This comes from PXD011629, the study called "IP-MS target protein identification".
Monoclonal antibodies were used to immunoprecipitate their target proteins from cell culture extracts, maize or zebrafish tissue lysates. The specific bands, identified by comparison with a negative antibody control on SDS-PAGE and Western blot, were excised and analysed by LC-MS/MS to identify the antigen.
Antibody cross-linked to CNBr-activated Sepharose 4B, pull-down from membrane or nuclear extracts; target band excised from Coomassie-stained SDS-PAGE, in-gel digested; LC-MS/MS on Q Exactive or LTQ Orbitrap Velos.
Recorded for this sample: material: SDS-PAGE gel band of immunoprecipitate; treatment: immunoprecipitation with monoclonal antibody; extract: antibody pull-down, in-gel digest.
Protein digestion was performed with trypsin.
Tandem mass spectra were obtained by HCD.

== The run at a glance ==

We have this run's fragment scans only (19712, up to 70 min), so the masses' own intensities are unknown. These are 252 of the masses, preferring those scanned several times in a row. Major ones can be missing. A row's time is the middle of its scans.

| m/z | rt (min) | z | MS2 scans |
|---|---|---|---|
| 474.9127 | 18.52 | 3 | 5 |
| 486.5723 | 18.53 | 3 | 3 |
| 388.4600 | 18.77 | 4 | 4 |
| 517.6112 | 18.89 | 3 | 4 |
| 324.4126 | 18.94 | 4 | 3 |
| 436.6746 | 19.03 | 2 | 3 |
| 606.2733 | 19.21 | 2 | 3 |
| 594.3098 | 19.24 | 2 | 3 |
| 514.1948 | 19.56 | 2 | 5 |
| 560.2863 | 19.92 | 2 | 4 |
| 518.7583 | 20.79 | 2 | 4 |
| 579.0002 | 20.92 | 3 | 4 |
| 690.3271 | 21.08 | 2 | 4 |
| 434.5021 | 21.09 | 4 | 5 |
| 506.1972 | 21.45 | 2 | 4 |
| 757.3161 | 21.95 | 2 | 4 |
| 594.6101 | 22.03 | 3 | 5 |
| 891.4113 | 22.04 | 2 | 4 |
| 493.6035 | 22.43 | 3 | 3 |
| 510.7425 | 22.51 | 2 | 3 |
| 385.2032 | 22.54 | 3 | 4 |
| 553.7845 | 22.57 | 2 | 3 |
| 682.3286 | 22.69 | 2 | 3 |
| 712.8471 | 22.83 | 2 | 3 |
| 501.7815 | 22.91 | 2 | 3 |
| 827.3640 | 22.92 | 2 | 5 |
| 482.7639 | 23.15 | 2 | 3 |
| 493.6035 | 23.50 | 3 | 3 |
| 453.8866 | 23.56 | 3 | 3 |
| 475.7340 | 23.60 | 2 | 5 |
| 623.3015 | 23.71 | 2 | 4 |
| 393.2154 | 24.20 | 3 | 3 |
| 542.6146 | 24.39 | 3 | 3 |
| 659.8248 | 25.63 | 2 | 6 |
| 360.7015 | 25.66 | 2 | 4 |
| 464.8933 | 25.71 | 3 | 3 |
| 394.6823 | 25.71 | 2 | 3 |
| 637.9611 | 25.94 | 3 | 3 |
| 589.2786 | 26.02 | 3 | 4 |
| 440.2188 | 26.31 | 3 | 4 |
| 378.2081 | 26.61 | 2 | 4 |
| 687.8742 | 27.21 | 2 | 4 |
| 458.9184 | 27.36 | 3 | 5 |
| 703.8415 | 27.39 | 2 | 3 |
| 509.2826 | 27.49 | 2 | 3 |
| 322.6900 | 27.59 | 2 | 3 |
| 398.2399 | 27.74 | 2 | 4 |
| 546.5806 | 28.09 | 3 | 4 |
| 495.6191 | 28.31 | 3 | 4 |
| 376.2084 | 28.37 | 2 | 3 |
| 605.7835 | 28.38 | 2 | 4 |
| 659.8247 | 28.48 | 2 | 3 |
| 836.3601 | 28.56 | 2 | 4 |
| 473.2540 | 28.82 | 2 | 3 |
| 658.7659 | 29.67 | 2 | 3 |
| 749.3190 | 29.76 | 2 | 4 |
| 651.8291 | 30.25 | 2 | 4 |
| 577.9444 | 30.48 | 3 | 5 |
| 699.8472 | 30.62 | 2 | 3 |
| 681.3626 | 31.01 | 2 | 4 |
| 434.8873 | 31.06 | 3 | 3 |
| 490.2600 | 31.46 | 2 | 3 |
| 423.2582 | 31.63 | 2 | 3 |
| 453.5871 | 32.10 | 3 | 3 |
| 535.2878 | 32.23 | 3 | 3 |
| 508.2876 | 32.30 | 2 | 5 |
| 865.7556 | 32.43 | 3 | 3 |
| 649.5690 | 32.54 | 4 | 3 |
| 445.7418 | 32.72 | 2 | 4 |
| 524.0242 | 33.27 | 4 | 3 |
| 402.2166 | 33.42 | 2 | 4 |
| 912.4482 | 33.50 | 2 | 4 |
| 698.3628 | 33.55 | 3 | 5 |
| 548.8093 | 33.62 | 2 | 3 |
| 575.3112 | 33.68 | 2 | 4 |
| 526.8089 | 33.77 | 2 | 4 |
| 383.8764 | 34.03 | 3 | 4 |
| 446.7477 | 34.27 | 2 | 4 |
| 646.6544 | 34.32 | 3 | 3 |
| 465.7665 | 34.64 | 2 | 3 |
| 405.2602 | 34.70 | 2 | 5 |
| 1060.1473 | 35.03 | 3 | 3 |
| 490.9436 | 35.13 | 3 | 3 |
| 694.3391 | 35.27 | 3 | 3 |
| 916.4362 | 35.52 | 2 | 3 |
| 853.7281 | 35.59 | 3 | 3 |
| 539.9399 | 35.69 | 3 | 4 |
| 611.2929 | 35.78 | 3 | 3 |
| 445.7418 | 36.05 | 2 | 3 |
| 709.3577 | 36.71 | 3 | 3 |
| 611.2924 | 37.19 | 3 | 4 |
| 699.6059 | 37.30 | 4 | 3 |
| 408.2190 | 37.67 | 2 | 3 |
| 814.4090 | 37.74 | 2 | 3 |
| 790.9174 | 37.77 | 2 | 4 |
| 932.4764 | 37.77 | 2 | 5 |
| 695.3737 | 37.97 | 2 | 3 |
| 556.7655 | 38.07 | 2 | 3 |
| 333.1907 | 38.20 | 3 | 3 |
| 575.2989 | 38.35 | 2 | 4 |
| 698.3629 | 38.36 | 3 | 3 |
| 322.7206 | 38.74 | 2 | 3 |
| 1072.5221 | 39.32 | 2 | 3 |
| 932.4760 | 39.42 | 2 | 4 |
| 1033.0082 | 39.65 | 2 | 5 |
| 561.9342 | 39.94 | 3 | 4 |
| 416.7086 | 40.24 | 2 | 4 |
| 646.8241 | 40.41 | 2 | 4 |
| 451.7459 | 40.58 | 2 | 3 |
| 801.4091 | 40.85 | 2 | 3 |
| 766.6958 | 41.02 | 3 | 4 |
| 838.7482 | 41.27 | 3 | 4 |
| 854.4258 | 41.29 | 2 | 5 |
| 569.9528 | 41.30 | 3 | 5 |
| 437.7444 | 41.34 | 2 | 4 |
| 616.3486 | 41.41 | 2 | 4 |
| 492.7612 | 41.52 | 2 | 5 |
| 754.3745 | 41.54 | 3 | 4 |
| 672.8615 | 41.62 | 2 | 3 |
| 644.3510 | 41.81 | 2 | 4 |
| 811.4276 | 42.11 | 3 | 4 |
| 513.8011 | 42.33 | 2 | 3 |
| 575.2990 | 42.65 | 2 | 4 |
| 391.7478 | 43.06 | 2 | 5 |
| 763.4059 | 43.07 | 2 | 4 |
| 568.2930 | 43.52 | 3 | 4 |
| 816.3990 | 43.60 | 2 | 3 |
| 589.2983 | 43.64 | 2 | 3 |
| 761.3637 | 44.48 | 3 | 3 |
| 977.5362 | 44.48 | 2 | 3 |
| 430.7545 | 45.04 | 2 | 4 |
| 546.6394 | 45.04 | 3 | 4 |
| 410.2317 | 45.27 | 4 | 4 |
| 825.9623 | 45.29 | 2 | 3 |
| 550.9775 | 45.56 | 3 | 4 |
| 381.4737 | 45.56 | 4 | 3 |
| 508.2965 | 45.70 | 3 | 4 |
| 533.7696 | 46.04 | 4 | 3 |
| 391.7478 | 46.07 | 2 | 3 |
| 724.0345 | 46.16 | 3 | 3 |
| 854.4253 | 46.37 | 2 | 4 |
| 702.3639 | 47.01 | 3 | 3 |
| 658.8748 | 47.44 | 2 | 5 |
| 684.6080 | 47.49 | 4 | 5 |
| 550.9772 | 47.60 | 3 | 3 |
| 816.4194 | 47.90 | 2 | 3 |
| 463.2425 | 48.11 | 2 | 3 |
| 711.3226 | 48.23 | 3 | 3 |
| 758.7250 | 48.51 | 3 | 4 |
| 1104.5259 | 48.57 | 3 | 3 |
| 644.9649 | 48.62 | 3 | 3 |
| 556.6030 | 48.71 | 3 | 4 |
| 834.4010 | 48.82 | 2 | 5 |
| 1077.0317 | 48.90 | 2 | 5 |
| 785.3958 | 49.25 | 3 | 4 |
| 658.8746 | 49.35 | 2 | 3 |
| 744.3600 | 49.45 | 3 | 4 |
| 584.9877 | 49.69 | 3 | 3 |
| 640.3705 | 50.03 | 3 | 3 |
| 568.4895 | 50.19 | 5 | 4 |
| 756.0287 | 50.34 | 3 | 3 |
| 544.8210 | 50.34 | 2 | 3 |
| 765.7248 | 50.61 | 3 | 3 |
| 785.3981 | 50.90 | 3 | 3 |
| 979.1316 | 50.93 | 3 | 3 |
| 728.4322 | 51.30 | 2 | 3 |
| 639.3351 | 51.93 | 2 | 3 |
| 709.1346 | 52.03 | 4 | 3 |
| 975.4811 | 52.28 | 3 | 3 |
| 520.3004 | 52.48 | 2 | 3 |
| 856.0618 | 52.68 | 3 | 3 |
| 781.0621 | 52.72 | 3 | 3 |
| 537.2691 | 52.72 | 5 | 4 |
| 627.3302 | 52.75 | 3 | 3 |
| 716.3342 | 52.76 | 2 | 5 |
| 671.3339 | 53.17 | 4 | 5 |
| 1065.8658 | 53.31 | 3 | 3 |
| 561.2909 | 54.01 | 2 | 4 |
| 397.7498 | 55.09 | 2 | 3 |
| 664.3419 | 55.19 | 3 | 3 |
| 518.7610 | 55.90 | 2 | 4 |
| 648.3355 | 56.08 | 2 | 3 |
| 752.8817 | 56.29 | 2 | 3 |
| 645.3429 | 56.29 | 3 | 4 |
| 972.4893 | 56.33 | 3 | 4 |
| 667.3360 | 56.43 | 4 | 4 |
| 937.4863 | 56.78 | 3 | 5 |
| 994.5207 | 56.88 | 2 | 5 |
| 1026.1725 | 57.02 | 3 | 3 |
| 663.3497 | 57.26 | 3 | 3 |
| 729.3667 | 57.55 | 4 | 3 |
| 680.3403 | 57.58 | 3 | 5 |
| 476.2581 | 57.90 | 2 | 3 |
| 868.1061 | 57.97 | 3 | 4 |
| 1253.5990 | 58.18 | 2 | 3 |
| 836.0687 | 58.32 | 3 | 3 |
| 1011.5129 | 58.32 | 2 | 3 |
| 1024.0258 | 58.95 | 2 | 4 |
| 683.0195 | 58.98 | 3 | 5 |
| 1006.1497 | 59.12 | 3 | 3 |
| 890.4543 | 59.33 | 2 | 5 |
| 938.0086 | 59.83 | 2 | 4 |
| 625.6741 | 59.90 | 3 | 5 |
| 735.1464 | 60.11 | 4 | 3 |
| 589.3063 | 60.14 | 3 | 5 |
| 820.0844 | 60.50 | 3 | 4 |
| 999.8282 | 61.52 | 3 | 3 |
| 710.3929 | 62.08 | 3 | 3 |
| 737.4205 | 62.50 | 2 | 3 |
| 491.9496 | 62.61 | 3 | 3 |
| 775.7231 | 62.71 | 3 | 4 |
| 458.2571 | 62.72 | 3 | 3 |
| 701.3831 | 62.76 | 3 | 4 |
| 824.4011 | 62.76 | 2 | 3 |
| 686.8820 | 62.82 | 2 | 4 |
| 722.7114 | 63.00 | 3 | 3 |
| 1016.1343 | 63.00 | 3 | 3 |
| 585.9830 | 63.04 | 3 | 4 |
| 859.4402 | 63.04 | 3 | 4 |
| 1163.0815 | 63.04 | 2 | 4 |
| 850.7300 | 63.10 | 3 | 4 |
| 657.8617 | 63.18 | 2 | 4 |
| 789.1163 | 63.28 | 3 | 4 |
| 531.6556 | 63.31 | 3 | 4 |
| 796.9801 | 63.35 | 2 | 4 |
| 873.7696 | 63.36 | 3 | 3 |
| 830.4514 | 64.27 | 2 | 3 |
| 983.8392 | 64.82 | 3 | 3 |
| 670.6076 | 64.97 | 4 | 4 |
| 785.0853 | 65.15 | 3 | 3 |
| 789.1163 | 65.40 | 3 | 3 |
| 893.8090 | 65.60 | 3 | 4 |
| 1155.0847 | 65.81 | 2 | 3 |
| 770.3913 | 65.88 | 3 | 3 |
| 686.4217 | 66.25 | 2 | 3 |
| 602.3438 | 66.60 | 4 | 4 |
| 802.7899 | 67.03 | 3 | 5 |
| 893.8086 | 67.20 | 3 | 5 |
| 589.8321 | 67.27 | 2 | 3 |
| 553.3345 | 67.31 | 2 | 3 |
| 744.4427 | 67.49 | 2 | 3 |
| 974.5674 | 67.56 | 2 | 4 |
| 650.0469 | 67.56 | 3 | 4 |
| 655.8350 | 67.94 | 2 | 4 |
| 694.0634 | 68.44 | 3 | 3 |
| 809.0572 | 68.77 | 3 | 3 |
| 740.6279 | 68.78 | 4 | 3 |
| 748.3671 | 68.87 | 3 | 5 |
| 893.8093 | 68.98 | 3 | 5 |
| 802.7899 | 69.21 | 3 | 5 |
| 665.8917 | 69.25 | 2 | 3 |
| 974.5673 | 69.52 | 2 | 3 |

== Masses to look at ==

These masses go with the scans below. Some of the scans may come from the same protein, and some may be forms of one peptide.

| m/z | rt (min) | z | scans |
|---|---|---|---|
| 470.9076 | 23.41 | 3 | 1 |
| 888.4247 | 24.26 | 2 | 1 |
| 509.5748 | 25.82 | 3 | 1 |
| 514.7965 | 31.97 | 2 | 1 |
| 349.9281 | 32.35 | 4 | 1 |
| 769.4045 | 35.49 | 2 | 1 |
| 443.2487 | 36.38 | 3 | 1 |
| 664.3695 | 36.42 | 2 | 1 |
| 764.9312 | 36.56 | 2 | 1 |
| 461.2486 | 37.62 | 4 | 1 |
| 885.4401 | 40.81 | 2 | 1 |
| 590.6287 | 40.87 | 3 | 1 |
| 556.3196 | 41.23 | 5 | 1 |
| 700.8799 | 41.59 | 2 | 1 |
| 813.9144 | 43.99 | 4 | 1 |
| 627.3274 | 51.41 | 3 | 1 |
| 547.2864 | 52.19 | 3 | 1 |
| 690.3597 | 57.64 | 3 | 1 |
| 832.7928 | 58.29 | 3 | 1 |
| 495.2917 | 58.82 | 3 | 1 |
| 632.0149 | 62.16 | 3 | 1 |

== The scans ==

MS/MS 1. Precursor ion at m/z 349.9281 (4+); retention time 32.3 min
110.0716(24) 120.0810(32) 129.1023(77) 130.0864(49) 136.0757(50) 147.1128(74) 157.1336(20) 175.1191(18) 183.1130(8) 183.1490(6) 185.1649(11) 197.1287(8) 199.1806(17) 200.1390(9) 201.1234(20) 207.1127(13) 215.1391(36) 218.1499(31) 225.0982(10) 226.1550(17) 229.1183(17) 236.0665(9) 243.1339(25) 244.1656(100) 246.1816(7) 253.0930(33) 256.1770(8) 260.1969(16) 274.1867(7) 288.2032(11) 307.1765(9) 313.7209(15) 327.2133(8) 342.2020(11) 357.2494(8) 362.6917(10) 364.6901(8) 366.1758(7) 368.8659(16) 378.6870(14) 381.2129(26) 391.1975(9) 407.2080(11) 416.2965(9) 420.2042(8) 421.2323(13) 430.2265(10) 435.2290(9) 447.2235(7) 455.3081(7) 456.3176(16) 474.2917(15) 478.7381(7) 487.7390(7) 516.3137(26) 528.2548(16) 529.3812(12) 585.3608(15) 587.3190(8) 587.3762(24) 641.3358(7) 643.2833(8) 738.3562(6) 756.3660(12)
What each peak is:
147.1128  y1
218.1499  y2
381.2129  y3
229.1183  b2
366.1758  b3
641.3358  b5
756.3660  b6
378.6870  b6(2+)
435.2290  b7(2+)
129.1023  y1-18
130.0864  y1-17
200.1390  y2-18
738.3562  b6-18
201.1234  a2
391.1975  internal-KFD
528.2548  internal-DHKF
110.0716  immonium H
120.0810  immonium F
136.0757  immonium Y
Hits:
#1 LDHKFDLM[Oxidation]YAK	80%
#2 IDHKFDLM[Oxidation]YAK	20%
From: Tubulin alpha-1A chain (TUBA1A, Q71U36, Homo sapiens) (or a close relative)

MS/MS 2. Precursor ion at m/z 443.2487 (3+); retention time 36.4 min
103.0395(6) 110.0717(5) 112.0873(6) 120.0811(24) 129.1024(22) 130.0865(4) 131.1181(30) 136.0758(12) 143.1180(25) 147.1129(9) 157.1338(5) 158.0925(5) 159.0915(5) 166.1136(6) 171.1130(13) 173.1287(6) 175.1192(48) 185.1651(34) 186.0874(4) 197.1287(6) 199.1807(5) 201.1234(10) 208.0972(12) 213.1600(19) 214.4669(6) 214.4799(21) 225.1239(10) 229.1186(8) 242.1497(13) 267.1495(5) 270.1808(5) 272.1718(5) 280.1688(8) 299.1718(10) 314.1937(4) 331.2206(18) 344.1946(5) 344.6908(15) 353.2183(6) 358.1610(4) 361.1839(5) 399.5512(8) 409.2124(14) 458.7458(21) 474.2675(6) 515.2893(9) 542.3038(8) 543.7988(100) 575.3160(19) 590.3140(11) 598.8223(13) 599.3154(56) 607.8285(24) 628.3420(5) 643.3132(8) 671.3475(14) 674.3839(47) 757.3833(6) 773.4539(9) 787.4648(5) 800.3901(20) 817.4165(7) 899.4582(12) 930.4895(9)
What each peak is:
175.1192  y1
331.2206  y2
166.1136  y2(2+)
280.1688  y4(2+)
344.6908  y5(2+)
817.4165  y6
409.2124  y6(2+)
458.7458  y7(2+)
515.2893  y8(2+)
543.7988  y9(2+)
607.8285  y10(2+)
242.1497  b2
299.1718  b3
158.0925  y1-17
314.1937  y2-17
542.3038  y4-17
671.3475  y5-17
800.3901  y6-17
899.4582  y7-17
598.8223  y10-18(2+)
599.3154  y10-17(2+)
225.1239  b2-17
143.1180  internal-GL-28
171.1130  internal-GL
185.1651  internal-LV-28
186.0874  internal-QG
201.1234  internal-VE-28
213.1600  internal-LV
229.1186  internal-VE
270.1808  internal-GLV
358.1610  internal-VEE
112.0873  immonium R-17
Hits:
#1 LQGLVEEVERR	99%
From: HAUS augmin-like complex subunit 5 (HAUS5, O94927, Homo sapiens)

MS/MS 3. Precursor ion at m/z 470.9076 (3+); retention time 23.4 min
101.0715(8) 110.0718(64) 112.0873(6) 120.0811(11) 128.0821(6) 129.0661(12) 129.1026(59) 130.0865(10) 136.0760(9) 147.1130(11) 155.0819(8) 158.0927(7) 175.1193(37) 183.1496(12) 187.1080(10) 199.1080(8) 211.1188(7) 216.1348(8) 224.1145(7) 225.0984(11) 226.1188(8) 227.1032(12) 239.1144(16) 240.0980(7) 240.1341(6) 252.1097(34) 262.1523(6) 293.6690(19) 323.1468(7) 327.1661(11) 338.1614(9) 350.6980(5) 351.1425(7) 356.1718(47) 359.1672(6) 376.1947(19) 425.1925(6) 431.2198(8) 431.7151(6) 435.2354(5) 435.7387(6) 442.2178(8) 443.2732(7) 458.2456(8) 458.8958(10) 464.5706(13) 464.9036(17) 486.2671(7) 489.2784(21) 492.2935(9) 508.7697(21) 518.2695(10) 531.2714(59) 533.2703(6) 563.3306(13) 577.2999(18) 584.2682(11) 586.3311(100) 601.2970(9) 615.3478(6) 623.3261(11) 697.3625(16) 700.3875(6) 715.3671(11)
What each peak is:
175.1193  y1
531.2714  y4
458.2456  y7(2+)
508.7697  y8(2+)
577.2999  y9(2+)
158.0927  y1-17
239.1144  b2-18
240.0980  b2-17
431.2198  b7-18(2+)
431.7151  b7-17(2+)
101.0715  a1
464.5706  p-18(3+)
464.9036  p-17(3+)
486.2671  internal-TLRD
110.0718  immonium H
112.0873  immonium R-17
Hits:
#1 QQHTLRDPMQR with an M+1 precursor	99%
From: HAUS augmin-like complex subunit 5 (HAUS5, O94927, Homo sapiens)

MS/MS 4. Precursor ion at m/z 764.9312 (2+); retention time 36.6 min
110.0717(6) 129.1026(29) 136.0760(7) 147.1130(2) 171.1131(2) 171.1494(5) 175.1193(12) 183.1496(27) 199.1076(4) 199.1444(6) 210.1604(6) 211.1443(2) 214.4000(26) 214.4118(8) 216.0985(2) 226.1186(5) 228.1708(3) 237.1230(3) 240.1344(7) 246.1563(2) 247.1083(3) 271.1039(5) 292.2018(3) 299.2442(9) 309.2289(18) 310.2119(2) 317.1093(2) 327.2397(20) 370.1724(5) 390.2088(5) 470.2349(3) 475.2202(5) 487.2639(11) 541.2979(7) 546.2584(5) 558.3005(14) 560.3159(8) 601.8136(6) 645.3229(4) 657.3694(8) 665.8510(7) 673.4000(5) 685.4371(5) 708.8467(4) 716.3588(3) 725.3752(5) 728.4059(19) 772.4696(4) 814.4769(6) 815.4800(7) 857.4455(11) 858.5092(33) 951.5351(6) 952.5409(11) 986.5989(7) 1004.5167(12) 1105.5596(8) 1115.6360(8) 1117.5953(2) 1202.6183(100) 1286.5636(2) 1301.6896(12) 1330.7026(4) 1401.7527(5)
What each peak is:
175.1193  y1
390.2088  y3
487.2639  y4
558.3005  y5
657.3694  y6
728.4059  y7
857.4455  y8
1004.5167  y9
1105.5596  y10
1202.6183  y11
601.8136  y11(2+)
1301.6896  y12
228.1708  b2
327.2397  b3
470.2349  y4-17
210.1604  b2-18
211.1443  b2-17
309.2289  b3-18
310.2119  b3-17
299.2442  a3
171.1131  internal-AV
171.1494  internal-VV-28
199.1076  internal-PT
199.1444  internal-VV
216.0985  internal-QS
226.1186  internal-PQ
475.2202  internal-PTFE
546.2584  internal-PTFEA
645.3229  internal-PTFEAV
Hits:
#1 KVVPTFEAVAPQSR	99%
From: HAUS augmin-like complex subunit 5 (HAUS5, O94927, Homo sapiens)

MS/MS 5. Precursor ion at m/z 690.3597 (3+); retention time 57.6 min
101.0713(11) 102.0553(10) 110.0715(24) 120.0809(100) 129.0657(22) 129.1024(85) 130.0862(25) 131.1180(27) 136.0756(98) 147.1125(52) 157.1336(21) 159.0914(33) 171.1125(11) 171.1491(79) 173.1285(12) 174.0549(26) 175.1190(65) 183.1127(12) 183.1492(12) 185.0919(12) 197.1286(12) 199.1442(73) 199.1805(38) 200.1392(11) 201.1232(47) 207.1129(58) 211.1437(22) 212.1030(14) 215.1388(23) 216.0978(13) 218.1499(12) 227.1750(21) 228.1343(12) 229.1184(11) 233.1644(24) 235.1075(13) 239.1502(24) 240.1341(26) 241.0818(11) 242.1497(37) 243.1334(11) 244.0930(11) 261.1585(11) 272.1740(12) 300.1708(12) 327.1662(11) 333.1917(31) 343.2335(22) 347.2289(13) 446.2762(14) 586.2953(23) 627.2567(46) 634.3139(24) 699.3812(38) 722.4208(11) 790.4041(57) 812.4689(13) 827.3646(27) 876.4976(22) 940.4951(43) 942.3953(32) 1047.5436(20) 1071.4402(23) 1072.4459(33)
What each peak is:
147.1125  y1
218.1499  y2
634.3139  y6
790.4041  y8
1047.5436  y11
129.1024  y1-18
130.0862  y1-17
200.1392  y2-18
201.1232  y2-17
216.0978  internal-ASG
228.1343  internal-GLG
242.1497  internal-ALG
101.0713  immonium Q
120.0809  immonium F
136.0756  immonium Y
Hits:
#1 GQTALGFLYASGLGVNSSQAK	90%
From: Protein sel-1 homolog 1 (SEL1L, Q9UBV2, Homo sapiens)

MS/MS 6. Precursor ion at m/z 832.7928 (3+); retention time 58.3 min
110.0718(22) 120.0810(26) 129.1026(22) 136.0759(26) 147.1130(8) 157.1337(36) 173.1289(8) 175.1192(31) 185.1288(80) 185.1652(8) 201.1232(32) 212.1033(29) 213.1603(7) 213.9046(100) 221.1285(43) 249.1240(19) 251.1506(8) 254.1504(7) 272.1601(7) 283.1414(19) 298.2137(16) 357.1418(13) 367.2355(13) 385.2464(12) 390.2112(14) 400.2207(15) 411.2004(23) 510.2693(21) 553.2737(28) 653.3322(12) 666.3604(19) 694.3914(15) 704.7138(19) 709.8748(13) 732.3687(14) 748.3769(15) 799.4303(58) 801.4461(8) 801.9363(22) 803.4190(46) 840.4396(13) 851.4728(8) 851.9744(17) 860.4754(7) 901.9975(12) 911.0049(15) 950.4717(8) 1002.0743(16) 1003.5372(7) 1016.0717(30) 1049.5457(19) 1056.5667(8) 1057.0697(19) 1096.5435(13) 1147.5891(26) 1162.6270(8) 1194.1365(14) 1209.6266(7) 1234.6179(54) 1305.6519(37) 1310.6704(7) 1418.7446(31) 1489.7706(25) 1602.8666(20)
What each peak is:
175.1192  y1
390.2112  y3
553.2737  y4
666.3604  y5
803.4190  y6
1003.5372  y8
1147.5891  y10
1234.6179  y11
1305.6519  y12
653.3322  y12(2+)
1418.7446  y13
709.8748  y13(2+)
1489.7706  y14
1602.8666  y15
801.9363  y15(2+)
851.4728  y16(2+)
1056.5667  y20(2+)
185.1288  b2
298.2137  b3
385.2464  b4
367.2355  b4-18
157.1337  a2
173.1289  internal-LS-28
185.1652  internal-VL-28
201.1232  internal-LS
212.1033  internal-PN
213.1603  internal-VL
251.1506  internal-IH
254.1504  internal-ALS-18
272.1601  internal-ALS
283.1414  internal-PNA
411.2004  internal-PNAQ
510.2693  internal-PNAQV
110.0718  immonium H
136.0759  immonium Y
1057.0697  y20(2+)+i
Hits:
#1 LALSPNAQVLALASGSSIHLYNTR	99%
From: Transducin beta-like protein 2 (TBL2, Q9Y4P3, Homo sapiens)

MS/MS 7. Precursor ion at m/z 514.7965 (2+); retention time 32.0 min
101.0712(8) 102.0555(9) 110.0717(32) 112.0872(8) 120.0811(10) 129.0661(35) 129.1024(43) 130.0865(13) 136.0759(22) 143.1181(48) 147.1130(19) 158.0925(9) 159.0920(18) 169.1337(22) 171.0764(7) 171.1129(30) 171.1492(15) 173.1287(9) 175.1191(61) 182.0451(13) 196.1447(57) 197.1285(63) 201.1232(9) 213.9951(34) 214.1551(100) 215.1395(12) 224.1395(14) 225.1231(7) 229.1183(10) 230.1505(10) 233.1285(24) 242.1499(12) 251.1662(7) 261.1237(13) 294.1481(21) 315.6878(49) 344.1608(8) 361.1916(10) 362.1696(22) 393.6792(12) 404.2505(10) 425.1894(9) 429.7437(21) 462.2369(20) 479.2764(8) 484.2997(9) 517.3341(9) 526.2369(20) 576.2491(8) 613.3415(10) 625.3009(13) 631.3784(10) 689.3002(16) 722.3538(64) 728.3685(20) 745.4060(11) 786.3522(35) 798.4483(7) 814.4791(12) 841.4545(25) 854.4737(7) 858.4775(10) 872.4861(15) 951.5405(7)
What each peak is:
175.1191  y1
251.1662  y4(2+)
315.6878  y5(2+)
858.4775  y7
429.7437  y7(2+)
479.2764  y8(2+)
171.1129  b2
854.4737  b8
158.0925  y1-17
484.2997  y4-17
613.3415  y5-17
728.3685  y6-17
841.4545  y7-17
143.1181  a2
102.0555  immonium E
112.0872  immonium R-17
Hits:
#1 AVLDELGRR	99%
From: Endoribonuclease YbeY (YBEY, P58557, Homo sapiens)
Probable second peptide in the scan: QIPYTMM[Oxidation]K/2 at m/z 514.25, with y1 147.1130, b2 242.1499, y2 294.1481, y3 425.1894, y4 526.2369, y5 689.3002, y6 786.3522

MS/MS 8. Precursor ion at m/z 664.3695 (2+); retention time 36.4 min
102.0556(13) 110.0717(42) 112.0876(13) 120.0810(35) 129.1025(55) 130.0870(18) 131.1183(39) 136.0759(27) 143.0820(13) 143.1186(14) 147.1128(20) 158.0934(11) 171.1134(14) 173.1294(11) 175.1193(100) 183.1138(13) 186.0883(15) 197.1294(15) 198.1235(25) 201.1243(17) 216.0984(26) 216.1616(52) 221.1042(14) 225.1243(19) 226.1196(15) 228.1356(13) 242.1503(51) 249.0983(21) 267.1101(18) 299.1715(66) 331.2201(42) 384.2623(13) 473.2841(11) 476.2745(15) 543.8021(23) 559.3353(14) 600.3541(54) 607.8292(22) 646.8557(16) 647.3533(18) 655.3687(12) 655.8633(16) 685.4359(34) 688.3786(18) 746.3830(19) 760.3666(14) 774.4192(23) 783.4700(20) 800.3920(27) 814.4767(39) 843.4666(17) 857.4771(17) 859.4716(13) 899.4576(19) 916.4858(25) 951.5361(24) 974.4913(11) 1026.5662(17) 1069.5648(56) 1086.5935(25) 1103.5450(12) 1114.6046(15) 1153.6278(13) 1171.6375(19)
Same neutral mass as scan 2, in a different charge state and at about the same time. The peaks in common include scan 2's b2, b3, y1, y2, y9(2+) and y10(2+).
What each peak is:
175.1193  y1
331.2201  y2
559.3353  y4
688.3786  y5
916.4858  y7
1086.5935  y9
543.8021  y9(2+)
607.8292  y10(2+)
242.1503  b2
299.1715  b3
1153.6278  b10
158.0934  y1-17
800.3920  y6-17
899.4576  y7-17
1069.5648  y9-17
225.1243  b2-17
655.3687  p-18(2+)
655.8633  p-17(2+)
102.0556  immonium E
112.0876  immonium R-17
Hits:
#1 LQGLVEEVERR	99%
From: HAUS augmin-like complex subunit 5 (HAUS5, O94927, Homo sapiens)

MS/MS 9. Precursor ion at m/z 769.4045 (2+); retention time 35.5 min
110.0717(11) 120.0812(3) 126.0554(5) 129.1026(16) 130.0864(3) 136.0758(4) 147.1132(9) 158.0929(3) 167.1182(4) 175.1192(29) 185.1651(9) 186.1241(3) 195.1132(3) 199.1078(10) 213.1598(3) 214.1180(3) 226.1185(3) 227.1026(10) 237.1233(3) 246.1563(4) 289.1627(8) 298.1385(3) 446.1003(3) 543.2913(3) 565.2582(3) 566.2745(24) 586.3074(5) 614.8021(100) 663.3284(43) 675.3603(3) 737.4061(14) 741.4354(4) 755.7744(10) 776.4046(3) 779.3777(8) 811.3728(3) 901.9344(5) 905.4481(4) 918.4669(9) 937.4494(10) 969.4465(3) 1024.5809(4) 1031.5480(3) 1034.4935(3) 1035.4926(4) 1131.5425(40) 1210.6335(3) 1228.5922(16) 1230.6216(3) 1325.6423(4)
What each peak is:
175.1192  y1
675.3603  y5
776.4046  y6
905.4481  y7
1034.4935  y8
1131.5425  y9
566.2745  y9(2+)
1228.5922  y10
614.8021  y10(2+)
1325.6423  y11
663.3284  y11(2+)
213.1598  b2
158.0929  y1-17
185.1651  a2
167.1182  internal-PP-28
195.1132  internal-PP
199.1078  internal-PE-28
227.1026  internal-PE
110.0717  immonium H
136.0758  immonium Y
1035.4926  y8+i
Hits:
#1 LVPPPEETYSLHR	99%
From: Atypical kinase COQ8A, mitochondrial (COQ8A, Q8NI60, Homo sapiens)

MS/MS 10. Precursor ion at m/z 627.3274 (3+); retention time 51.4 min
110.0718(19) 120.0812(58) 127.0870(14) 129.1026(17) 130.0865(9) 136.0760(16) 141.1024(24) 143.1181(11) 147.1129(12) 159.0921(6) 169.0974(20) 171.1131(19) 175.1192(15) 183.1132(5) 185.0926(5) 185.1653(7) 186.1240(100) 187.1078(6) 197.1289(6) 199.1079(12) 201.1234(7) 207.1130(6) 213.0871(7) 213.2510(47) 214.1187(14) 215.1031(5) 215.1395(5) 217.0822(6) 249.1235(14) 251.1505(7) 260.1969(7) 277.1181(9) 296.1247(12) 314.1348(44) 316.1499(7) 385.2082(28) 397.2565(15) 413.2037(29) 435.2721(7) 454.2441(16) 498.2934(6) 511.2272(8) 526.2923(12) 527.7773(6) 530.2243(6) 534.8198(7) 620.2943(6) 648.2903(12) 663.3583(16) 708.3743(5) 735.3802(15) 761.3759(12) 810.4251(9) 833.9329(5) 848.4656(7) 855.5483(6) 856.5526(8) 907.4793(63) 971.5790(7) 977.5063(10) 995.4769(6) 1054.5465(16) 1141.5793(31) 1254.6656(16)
What each peak is:
147.1129  y1
260.1969  y2
397.2565  y3
663.3583  y5
810.4251  y6
907.4793  y7
454.2441  y7(2+)
1054.5465  y8
527.7773  y8(2+)
1141.5793  y9
1254.6656  y10
833.9329  y14(2+)
214.1187  b2
129.1026  y1-18
130.0865  y1-17
186.1240  a2
171.1131  internal-PT-28
183.1132  internal-LS-18
187.1078  internal-DV-28
197.1289  internal-VP
199.1079  internal-PT
201.1234  internal-LS
215.1031  internal-DV
217.0822  internal-TD
251.1505  internal-HL
296.1247  internal-PTD-18
314.1348  internal-PTD
316.1499  internal-TDV
413.2037  internal-VPTD
511.2272  internal-PFHE
648.2903  internal-PFHEH
761.3759  internal-PFHEHL
110.0718  immonium H
120.0812  immonium F
Hits:
#1 NVPTDVLSFPFHEHLK	99%
From: Endoribonuclease YbeY (YBEY, P58557, Homo sapiens)

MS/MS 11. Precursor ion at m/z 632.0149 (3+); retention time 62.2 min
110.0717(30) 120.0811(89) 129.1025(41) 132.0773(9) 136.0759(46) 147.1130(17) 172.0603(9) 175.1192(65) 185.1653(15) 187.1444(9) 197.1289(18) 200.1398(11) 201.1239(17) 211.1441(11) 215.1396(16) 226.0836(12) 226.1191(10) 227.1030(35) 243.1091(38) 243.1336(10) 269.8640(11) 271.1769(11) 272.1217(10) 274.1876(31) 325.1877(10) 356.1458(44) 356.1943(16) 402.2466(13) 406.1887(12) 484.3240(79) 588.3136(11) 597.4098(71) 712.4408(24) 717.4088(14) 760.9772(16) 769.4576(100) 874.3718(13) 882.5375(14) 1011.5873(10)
What each peak is:
175.1192  y1
274.1876  y2
484.3240  y4
597.4098  y5
712.4408  y6
769.4576  y7
882.5375  y8
1011.5873  y9
243.1091  b2
356.1943  b3
717.4088  y13-18(2+)
226.0836  b2-17
187.1444  internal-TL-28
197.1289  internal-TL-18
201.1239  internal-LS
211.1441  internal-LP
215.1396  internal-TL
227.1030  internal-PE
243.1336  internal-EL
356.1458  internal-PEE
Hits:
#1 NQLSTLPEELGDLPLVR	99%
From: Leucine-rich repeat and calponin homology domain-containing protein 4 (LRCH4, O75427, Homo sapiens)

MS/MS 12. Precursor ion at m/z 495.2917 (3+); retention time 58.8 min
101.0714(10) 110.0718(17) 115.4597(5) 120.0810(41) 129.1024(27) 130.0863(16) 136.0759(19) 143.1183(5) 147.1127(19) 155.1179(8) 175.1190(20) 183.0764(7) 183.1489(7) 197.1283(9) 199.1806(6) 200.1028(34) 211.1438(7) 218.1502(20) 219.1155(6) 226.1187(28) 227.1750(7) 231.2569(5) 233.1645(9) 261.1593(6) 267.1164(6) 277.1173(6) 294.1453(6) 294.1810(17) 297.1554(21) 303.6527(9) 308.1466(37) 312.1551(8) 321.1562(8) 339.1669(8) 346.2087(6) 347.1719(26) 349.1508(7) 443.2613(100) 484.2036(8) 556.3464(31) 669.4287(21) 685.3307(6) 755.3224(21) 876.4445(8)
What each peak is:
147.1127  y1
218.1502  y2
346.2087  y3
443.2613  y4
556.3464  y5
669.4287  y6
200.1028  b2
347.1719  b3
129.1024  y1-18
130.0863  y1-17
183.0764  b2-17
685.3307  b6-17
183.1489  internal-LP-28
199.1806  internal-LL-28
211.1438  internal-LP
226.1187  internal-PQ
227.1750  internal-LL
233.1645  internal-FL-28
261.1593  internal-FL
297.1554  internal-PQA
101.0714  immonium Q
120.0810  immonium F
Hits:
#1 AQFLQNLLLPQAK	99%
From: HAUS augmin-like complex subunit 5 (HAUS5, O94927, Homo sapiens)

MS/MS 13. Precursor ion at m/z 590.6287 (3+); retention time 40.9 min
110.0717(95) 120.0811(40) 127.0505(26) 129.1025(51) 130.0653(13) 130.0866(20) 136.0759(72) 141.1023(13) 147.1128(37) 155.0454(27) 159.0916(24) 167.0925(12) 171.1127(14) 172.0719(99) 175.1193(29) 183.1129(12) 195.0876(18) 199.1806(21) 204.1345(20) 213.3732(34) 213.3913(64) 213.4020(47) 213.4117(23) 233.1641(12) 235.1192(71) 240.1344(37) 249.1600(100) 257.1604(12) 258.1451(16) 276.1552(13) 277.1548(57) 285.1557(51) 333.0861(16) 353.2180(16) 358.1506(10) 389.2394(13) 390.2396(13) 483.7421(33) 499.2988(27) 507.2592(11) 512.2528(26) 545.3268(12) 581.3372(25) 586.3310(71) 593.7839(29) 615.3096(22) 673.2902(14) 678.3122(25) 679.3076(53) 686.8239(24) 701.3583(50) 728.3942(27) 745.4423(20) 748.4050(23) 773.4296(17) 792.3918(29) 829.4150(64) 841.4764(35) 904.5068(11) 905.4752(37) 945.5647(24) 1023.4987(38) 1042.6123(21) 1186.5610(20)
What each peak is:
175.1193  y1
499.2988  y4
586.3310  y5
701.3583  y6
829.4150  y7
483.7421  y8(2+)
1023.4987  y9
512.2528  y9(2+)
1186.5610  y10
593.7839  y10(2+)
686.8239  y11(2+)
172.0719  b2
285.1557  b3
678.3122  y11-17(2+)
155.0454  b2-17
257.1604  a3
167.0925  internal-GH-28
195.0876  internal-GH
358.1506  internal-YGH
110.0717  immonium H
136.0759  immonium Y
159.0916  immonium W
Hits:
#1 GNLLWYGHQDSPQVR	99%
From: HAUS augmin-like complex subunit 5 (HAUS5, O94927, Homo sapiens)

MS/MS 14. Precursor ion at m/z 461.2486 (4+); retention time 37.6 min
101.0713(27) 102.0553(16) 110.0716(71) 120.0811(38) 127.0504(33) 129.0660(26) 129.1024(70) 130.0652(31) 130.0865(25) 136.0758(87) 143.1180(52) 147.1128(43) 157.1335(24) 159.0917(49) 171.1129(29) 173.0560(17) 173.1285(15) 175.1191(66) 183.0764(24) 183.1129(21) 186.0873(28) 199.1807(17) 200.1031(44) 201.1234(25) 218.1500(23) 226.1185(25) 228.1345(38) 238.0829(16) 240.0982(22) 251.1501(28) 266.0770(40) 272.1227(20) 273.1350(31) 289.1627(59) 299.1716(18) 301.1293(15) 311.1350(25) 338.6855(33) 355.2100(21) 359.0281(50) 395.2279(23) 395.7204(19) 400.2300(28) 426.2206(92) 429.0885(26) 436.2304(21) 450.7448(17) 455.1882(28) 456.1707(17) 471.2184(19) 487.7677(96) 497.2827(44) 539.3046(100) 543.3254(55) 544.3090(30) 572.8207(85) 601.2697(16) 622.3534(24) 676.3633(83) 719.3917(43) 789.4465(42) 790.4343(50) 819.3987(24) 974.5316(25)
What each peak is:
175.1191  y1
289.1627  y3
426.2206  y4
539.3046  y5
676.3633  y6
338.6855  y6(2+)
789.4465  y7
395.2279  y7(2+)
974.5316  y9
487.7677  y9(2+)
544.3090  y10(2+)
572.8207  y11(2+)
622.3534  y12(2+)
173.0560  b2
272.1227  b3
471.2184  b5
450.7448  y8-17(2+)
228.1345  internal-GLG
299.1716  internal-VQA
436.2304  internal-GQLH
101.0713  immonium Q
110.0716  immonium H
Hits:
#1 GDVQAQVGLGQLHLHGGR	99%
From: Protein sel-1 homolog 1 (SEL1L, Q9UBV2, Homo sapiens)

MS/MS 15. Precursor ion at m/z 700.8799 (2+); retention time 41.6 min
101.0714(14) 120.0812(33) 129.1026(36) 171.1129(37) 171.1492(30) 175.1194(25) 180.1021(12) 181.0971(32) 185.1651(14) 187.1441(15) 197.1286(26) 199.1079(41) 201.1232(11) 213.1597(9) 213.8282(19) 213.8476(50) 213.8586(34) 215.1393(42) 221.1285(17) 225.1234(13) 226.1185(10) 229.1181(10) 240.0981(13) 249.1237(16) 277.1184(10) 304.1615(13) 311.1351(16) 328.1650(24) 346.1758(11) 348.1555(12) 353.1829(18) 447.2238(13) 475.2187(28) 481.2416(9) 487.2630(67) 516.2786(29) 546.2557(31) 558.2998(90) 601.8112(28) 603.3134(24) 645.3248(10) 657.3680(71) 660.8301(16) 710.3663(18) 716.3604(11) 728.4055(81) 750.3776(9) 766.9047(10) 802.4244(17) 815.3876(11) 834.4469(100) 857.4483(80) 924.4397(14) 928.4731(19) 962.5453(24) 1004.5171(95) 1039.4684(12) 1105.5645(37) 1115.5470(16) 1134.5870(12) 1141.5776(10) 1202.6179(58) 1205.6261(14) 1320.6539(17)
Against scan 4, the neutral mass is about 128.10 Da lighter. Shared peaks include that scan's y5, y6, y7, y8, y9, y10, y11 and y11(2+).
What each peak is:
175.1194  y1
487.2630  y4
558.2998  y5
657.3680  y6
728.4055  y7
857.4483  y8
1004.5171  y9
1105.5645  y10
1202.6179  y11
601.8112  y11(2+)
171.1492  a2
328.1650  internal-PTF-18
346.1758  internal-PTF
348.1555  internal-FEA
447.2238  internal-FEAV
475.2187  internal-PTFE
546.2557  internal-PTFEA
645.3248  internal-PTFEAV
101.0714  immonium Q
120.0812  immonium F
Hits:
#1 VVPTFEAVAPQSR	99%
From: HAUS augmin-like complex subunit 5 (HAUS5, O94927, Homo sapiens)

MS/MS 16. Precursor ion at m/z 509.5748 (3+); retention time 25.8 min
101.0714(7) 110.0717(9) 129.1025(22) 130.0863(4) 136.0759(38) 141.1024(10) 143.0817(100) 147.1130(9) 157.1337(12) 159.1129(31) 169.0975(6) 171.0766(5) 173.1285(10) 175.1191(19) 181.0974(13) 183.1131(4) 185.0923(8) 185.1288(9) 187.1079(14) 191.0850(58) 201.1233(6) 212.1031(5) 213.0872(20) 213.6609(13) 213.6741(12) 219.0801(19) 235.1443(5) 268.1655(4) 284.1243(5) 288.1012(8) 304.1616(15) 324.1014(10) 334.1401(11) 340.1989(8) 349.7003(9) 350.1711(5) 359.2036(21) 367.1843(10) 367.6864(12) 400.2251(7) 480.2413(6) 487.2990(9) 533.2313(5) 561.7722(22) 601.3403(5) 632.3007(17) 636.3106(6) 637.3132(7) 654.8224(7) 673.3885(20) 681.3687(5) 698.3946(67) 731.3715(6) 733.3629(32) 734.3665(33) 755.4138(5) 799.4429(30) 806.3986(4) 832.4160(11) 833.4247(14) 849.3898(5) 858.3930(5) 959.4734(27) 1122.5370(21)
What each peak is:
175.1191  y1
359.2036  y3
487.2990  y4
601.3403  y5
698.3946  y6
349.7003  y6(2+)
799.4429  y7
400.2251  y7(2+)
959.4734  y8
480.2413  y8(2+)
1122.5370  y9
561.7722  y9(2+)
654.8224  y11(2+)
219.0801  b2
681.3687  y6-17
288.1012  b3-18
191.0850  a2
340.1989  internal-PNK
350.1711  internal-SVY
136.0759  immonium Y
Hits:
#1 SMSVYC[Carbamidomethyl]TPNKPSR	99%
From: Sarcoplasmic/endoplasmic reticulum calcium ATPase 2 (ATP2A2, P16615, Homo sapiens)

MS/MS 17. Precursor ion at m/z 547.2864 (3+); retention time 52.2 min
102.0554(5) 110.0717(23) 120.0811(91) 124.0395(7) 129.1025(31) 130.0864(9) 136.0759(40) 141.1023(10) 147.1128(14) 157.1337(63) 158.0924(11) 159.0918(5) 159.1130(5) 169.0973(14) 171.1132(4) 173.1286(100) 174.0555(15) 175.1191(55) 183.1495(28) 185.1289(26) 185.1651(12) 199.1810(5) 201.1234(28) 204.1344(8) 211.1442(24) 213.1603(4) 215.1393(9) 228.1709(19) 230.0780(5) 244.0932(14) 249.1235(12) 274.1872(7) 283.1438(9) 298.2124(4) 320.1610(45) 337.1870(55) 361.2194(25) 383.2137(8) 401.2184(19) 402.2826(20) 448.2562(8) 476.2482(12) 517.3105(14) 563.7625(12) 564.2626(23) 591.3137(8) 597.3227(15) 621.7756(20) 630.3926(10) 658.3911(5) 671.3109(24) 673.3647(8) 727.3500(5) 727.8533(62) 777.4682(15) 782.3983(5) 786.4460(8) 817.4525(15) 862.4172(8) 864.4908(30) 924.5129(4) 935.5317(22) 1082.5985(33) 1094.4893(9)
What each peak is: -
Hits: no confident match

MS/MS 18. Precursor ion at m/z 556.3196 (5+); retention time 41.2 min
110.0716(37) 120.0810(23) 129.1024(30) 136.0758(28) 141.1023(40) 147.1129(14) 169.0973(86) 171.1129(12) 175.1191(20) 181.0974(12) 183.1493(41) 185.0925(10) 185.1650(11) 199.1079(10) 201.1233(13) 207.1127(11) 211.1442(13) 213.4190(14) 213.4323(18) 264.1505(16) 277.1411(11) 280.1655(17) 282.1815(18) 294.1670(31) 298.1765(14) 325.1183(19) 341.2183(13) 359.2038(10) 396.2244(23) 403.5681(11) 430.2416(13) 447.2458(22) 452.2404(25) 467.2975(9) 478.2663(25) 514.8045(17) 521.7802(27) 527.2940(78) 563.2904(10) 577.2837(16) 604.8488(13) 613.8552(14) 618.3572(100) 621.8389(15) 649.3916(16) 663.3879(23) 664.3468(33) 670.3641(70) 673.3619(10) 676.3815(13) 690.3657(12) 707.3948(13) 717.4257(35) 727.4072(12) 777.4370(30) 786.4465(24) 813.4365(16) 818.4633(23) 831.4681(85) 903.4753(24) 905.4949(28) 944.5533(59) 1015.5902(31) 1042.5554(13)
What each peak is:
175.1191  y1
359.2038  y3
430.2416  y4
527.2940  y5
264.1505  y5(2+)
664.3468  y6
777.4370  y7
905.4949  y8
1042.5554  y9
521.7802  y9(2+)
621.8389  y11(2+)
670.3641  y12(2+)
447.2458  y12(3+)
294.1670  b2
577.2837  b5
690.3657  b6
818.4633  b7
514.8045  b9(2+)
613.8552  b11(2+)
663.3879  b12(2+)
207.1127  y4-17(2+)
277.1411  b2-17
604.8488  b11-18(2+)
280.1655  internal-PTV-18
298.1765  internal-PTV
563.2904  internal-PSIHQ
676.3815  internal-PSIHQL
110.0716  immonium H
Hits:
#1 HRPGELKPLPTVLPSIHQLHPASPR	99%
From: HAUS augmin-like complex subunit 5 (HAUS5, O94927, Homo sapiens)

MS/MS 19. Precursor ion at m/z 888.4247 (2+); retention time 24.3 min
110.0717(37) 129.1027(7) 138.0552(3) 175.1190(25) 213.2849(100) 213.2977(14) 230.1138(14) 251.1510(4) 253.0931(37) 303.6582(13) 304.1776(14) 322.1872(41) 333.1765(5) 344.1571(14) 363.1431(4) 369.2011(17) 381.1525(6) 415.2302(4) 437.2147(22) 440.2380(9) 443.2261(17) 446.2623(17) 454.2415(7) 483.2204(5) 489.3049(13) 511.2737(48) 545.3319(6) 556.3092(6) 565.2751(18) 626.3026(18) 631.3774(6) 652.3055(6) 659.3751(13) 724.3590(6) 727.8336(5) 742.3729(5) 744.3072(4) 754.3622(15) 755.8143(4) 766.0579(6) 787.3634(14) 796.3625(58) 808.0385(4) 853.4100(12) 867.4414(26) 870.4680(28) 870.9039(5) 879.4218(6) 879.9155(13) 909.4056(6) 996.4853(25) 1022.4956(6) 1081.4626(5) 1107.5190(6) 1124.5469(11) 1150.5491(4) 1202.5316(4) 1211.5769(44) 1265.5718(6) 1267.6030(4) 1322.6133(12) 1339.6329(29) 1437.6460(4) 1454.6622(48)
What each peak is:
175.1190  y1
369.2011  y3
440.2380  y4
511.2737  y5
626.3026  y6
754.3622  y7
867.4414  y8
996.4853  y9
1124.5469  y10
1211.5769  y11
1339.6329  y12
1454.6622  y13
727.8336  y13(2+)
796.3625  y14(2+)
322.1872  b3
437.2147  b4
565.2751  b5
652.3055  b6
909.4056  b8
1022.4956  b9
1150.5491  b10
1265.5718  b11
1107.5190  y10-17
1322.6133  y12-17
1437.6460  y13-17
787.3634  y14-18(2+)
304.1776  b3-18
879.4218  p-18(2+)
879.9155  p-17(2+)
251.1510  internal-LH
253.0931  internal-HD
344.1571  internal-QSQ
381.1525  internal-HDQ
110.0717  immonium H
Hits:
#1 ALHDQSQELQDAAGHR	99%
From: HAUS augmin-like complex subunit 5 (HAUS5, O94927, Homo sapiens)

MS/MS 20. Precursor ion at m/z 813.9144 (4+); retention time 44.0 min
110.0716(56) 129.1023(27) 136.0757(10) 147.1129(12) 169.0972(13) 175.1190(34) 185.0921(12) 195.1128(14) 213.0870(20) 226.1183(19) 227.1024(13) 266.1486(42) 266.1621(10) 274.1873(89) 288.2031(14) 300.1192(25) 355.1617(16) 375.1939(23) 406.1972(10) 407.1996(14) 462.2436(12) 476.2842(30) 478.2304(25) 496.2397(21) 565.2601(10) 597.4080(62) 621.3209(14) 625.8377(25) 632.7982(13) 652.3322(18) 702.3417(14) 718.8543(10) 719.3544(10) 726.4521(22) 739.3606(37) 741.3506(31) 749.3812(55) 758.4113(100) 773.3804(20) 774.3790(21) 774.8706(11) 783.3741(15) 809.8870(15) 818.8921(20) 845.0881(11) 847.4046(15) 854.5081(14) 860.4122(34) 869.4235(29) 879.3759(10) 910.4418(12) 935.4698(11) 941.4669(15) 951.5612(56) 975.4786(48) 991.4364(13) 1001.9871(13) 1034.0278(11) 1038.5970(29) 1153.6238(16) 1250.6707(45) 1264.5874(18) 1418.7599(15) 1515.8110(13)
What each peak is:
175.1190  y1
288.2031  y2
597.4080  y5
726.4521  y6
854.5081  y7
951.5612  y8
476.2842  y8(2+)
1038.5970  y9
1153.6238  y10
1250.6707  y11
625.8377  y11(2+)
1418.7599  y13
1515.8110  y14
758.4113  y14(2+)
621.3209  b6
749.3812  b7
375.1939  b7(2+)
975.4786  b9
783.3741  b15(2+)
818.8921  b16(2+)
869.4235  b17(2+)
1001.9871  b20(2+)
774.3790  b15-18(2+)
774.8706  b15-17(2+)
809.8870  b16-18(2+)
860.4122  b17-18(2+)
169.0972  internal-PA
185.0921  internal-PS
195.1128  internal-PP
213.0870  internal-PD
226.1183  internal-QP
227.1024  internal-PE
266.1486  internal-PPA
300.1192  internal-PDS
355.1617  internal-QPE
478.2304  internal-PPAPD
565.2601  internal-PPAPDS
110.0716  immonium H
Hits:
#1 HRGQAAQPEPSTGFTATPPAPDSPQEPLVLR	99%
From: Transmembrane and ubiquitin-like domain-containing protein 1 (TMUB1, Q9BVT8, Homo sapiens)

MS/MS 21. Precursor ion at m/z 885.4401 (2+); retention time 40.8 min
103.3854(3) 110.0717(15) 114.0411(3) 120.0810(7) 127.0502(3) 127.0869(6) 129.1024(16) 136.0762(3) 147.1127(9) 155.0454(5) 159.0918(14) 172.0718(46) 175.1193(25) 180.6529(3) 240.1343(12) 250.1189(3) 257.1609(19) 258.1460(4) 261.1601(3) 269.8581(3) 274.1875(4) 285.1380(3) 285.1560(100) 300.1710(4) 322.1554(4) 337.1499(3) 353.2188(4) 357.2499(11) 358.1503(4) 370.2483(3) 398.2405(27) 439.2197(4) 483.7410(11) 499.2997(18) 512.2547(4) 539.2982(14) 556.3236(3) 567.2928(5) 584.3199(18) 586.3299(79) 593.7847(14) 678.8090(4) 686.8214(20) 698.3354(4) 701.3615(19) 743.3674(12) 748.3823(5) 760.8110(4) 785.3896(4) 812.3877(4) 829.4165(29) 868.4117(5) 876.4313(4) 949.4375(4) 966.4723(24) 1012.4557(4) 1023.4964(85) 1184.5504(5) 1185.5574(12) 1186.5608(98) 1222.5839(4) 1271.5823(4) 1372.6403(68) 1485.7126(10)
Same neutral mass as scan 13, at another charge and at about the same time. Shared peaks include scan 13's y6, y7, y8(2+), y9, y9(2+), y10, y10(2+) and y11(2+).
What each peak is:
175.1193  y1
274.1875  y2
499.2997  y4
586.3299  y5
701.3615  y6
829.4165  y7
966.4723  y8
483.7410  y8(2+)
1023.4964  y9
512.2547  y9(2+)
1186.5608  y10
593.7847  y10(2+)
1372.6403  y11
686.8214  y11(2+)
1485.7126  y12
743.3674  y12(2+)
172.0718  b2
285.1560  b3
398.2405  b4
584.3199  b5
1184.5504  b10
1271.5823  b11
812.3877  y7-17
155.0454  b2-17
567.2928  b5-17
257.1609  a3
370.2483  a4
556.3236  a5
876.4313  p-18(2+)
300.1710  internal-LW
358.1503  internal-YGH
110.0717  immonium H
136.0762  immonium Y
159.0918  immonium W
Hits:
#1 GNLLWYGHQDSPQVR	99%
From: HAUS augmin-like complex subunit 5 (HAUS5, O94927, Homo sapiens)

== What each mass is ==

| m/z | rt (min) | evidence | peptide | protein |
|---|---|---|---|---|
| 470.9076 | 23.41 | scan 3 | QQHTLRDPMQR with an M+1 precursor | HAUS5 |
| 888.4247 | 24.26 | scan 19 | ALHDQSQELQDAAGHR | HAUS5 |
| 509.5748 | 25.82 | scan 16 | SMSVYC[Carbamidomethyl]TPNKPSR | ATP2A2 |
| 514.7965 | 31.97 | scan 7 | AVLDELGRR | YBEY |
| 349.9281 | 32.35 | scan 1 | LDHKFDLM[Oxidation]YAK (I or L uncertain) | TUBA1A (or a close relative) |
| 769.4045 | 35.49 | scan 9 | LVPPPEETYSLHR | COQ8A |
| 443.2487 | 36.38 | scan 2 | LQGLVEEVERR | HAUS5 |
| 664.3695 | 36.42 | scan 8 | LQGLVEEVERR | HAUS5 |
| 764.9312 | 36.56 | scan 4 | KVVPTFEAVAPQSR | HAUS5 |
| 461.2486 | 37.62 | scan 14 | GDVQAQVGLGQLHLHGGR | SEL1L |
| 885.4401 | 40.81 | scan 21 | GNLLWYGHQDSPQVR | HAUS5 |
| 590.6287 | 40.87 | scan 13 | GNLLWYGHQDSPQVR | HAUS5 |
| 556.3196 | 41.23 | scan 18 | HRPGELKPLPTVLPSIHQLHPASPR | HAUS5 |
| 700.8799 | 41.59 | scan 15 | VVPTFEAVAPQSR | HAUS5 |
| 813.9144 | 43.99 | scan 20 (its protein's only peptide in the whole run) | HRGQAAQPEPSTGFTATPPAPDSPQEPLVLR | TMUB1 (rests on one peptide) |
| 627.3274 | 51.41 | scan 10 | NVPTDVLSFPFHEHLK | YBEY |
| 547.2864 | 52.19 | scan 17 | unknown | - |
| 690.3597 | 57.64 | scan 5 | GQTALGFLYASGLGVNSSQAK | SEL1L |
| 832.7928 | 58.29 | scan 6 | LALSPNAQVLALASGSSIHLYNTR | TBL2 |
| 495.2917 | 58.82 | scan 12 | AQFLQNLLLPQAK | HAUS5 |
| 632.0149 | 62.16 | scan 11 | NQLSTLPEELGDLPLVR | LRCH4 |

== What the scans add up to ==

- Scans 2, 3, 4, 8, 12, 13, 15, 18, 19 and 21: 8 peptides of HAUS augmin-like complex subunit 5 (HAUS5, O94927, Homo sapiens). These scans cover residues 61-75, 139-149, 196-208, 322-332, 357-372, 428-441 and 465-489 of its 633 residues.
- Scans 5 and 14: 2 peptides of Protein sel-1 homolog 1 (SEL1L, Q9UBV2, Homo sapiens). These scans cover residues 257-277 and 371-388 of its 794 residues.
- Scans 7 and 10: 2 peptides of Endoribonuclease YbeY (YBEY, P58557, Homo sapiens). These scans cover residues 58-73 and 143-151 of its 167 residues.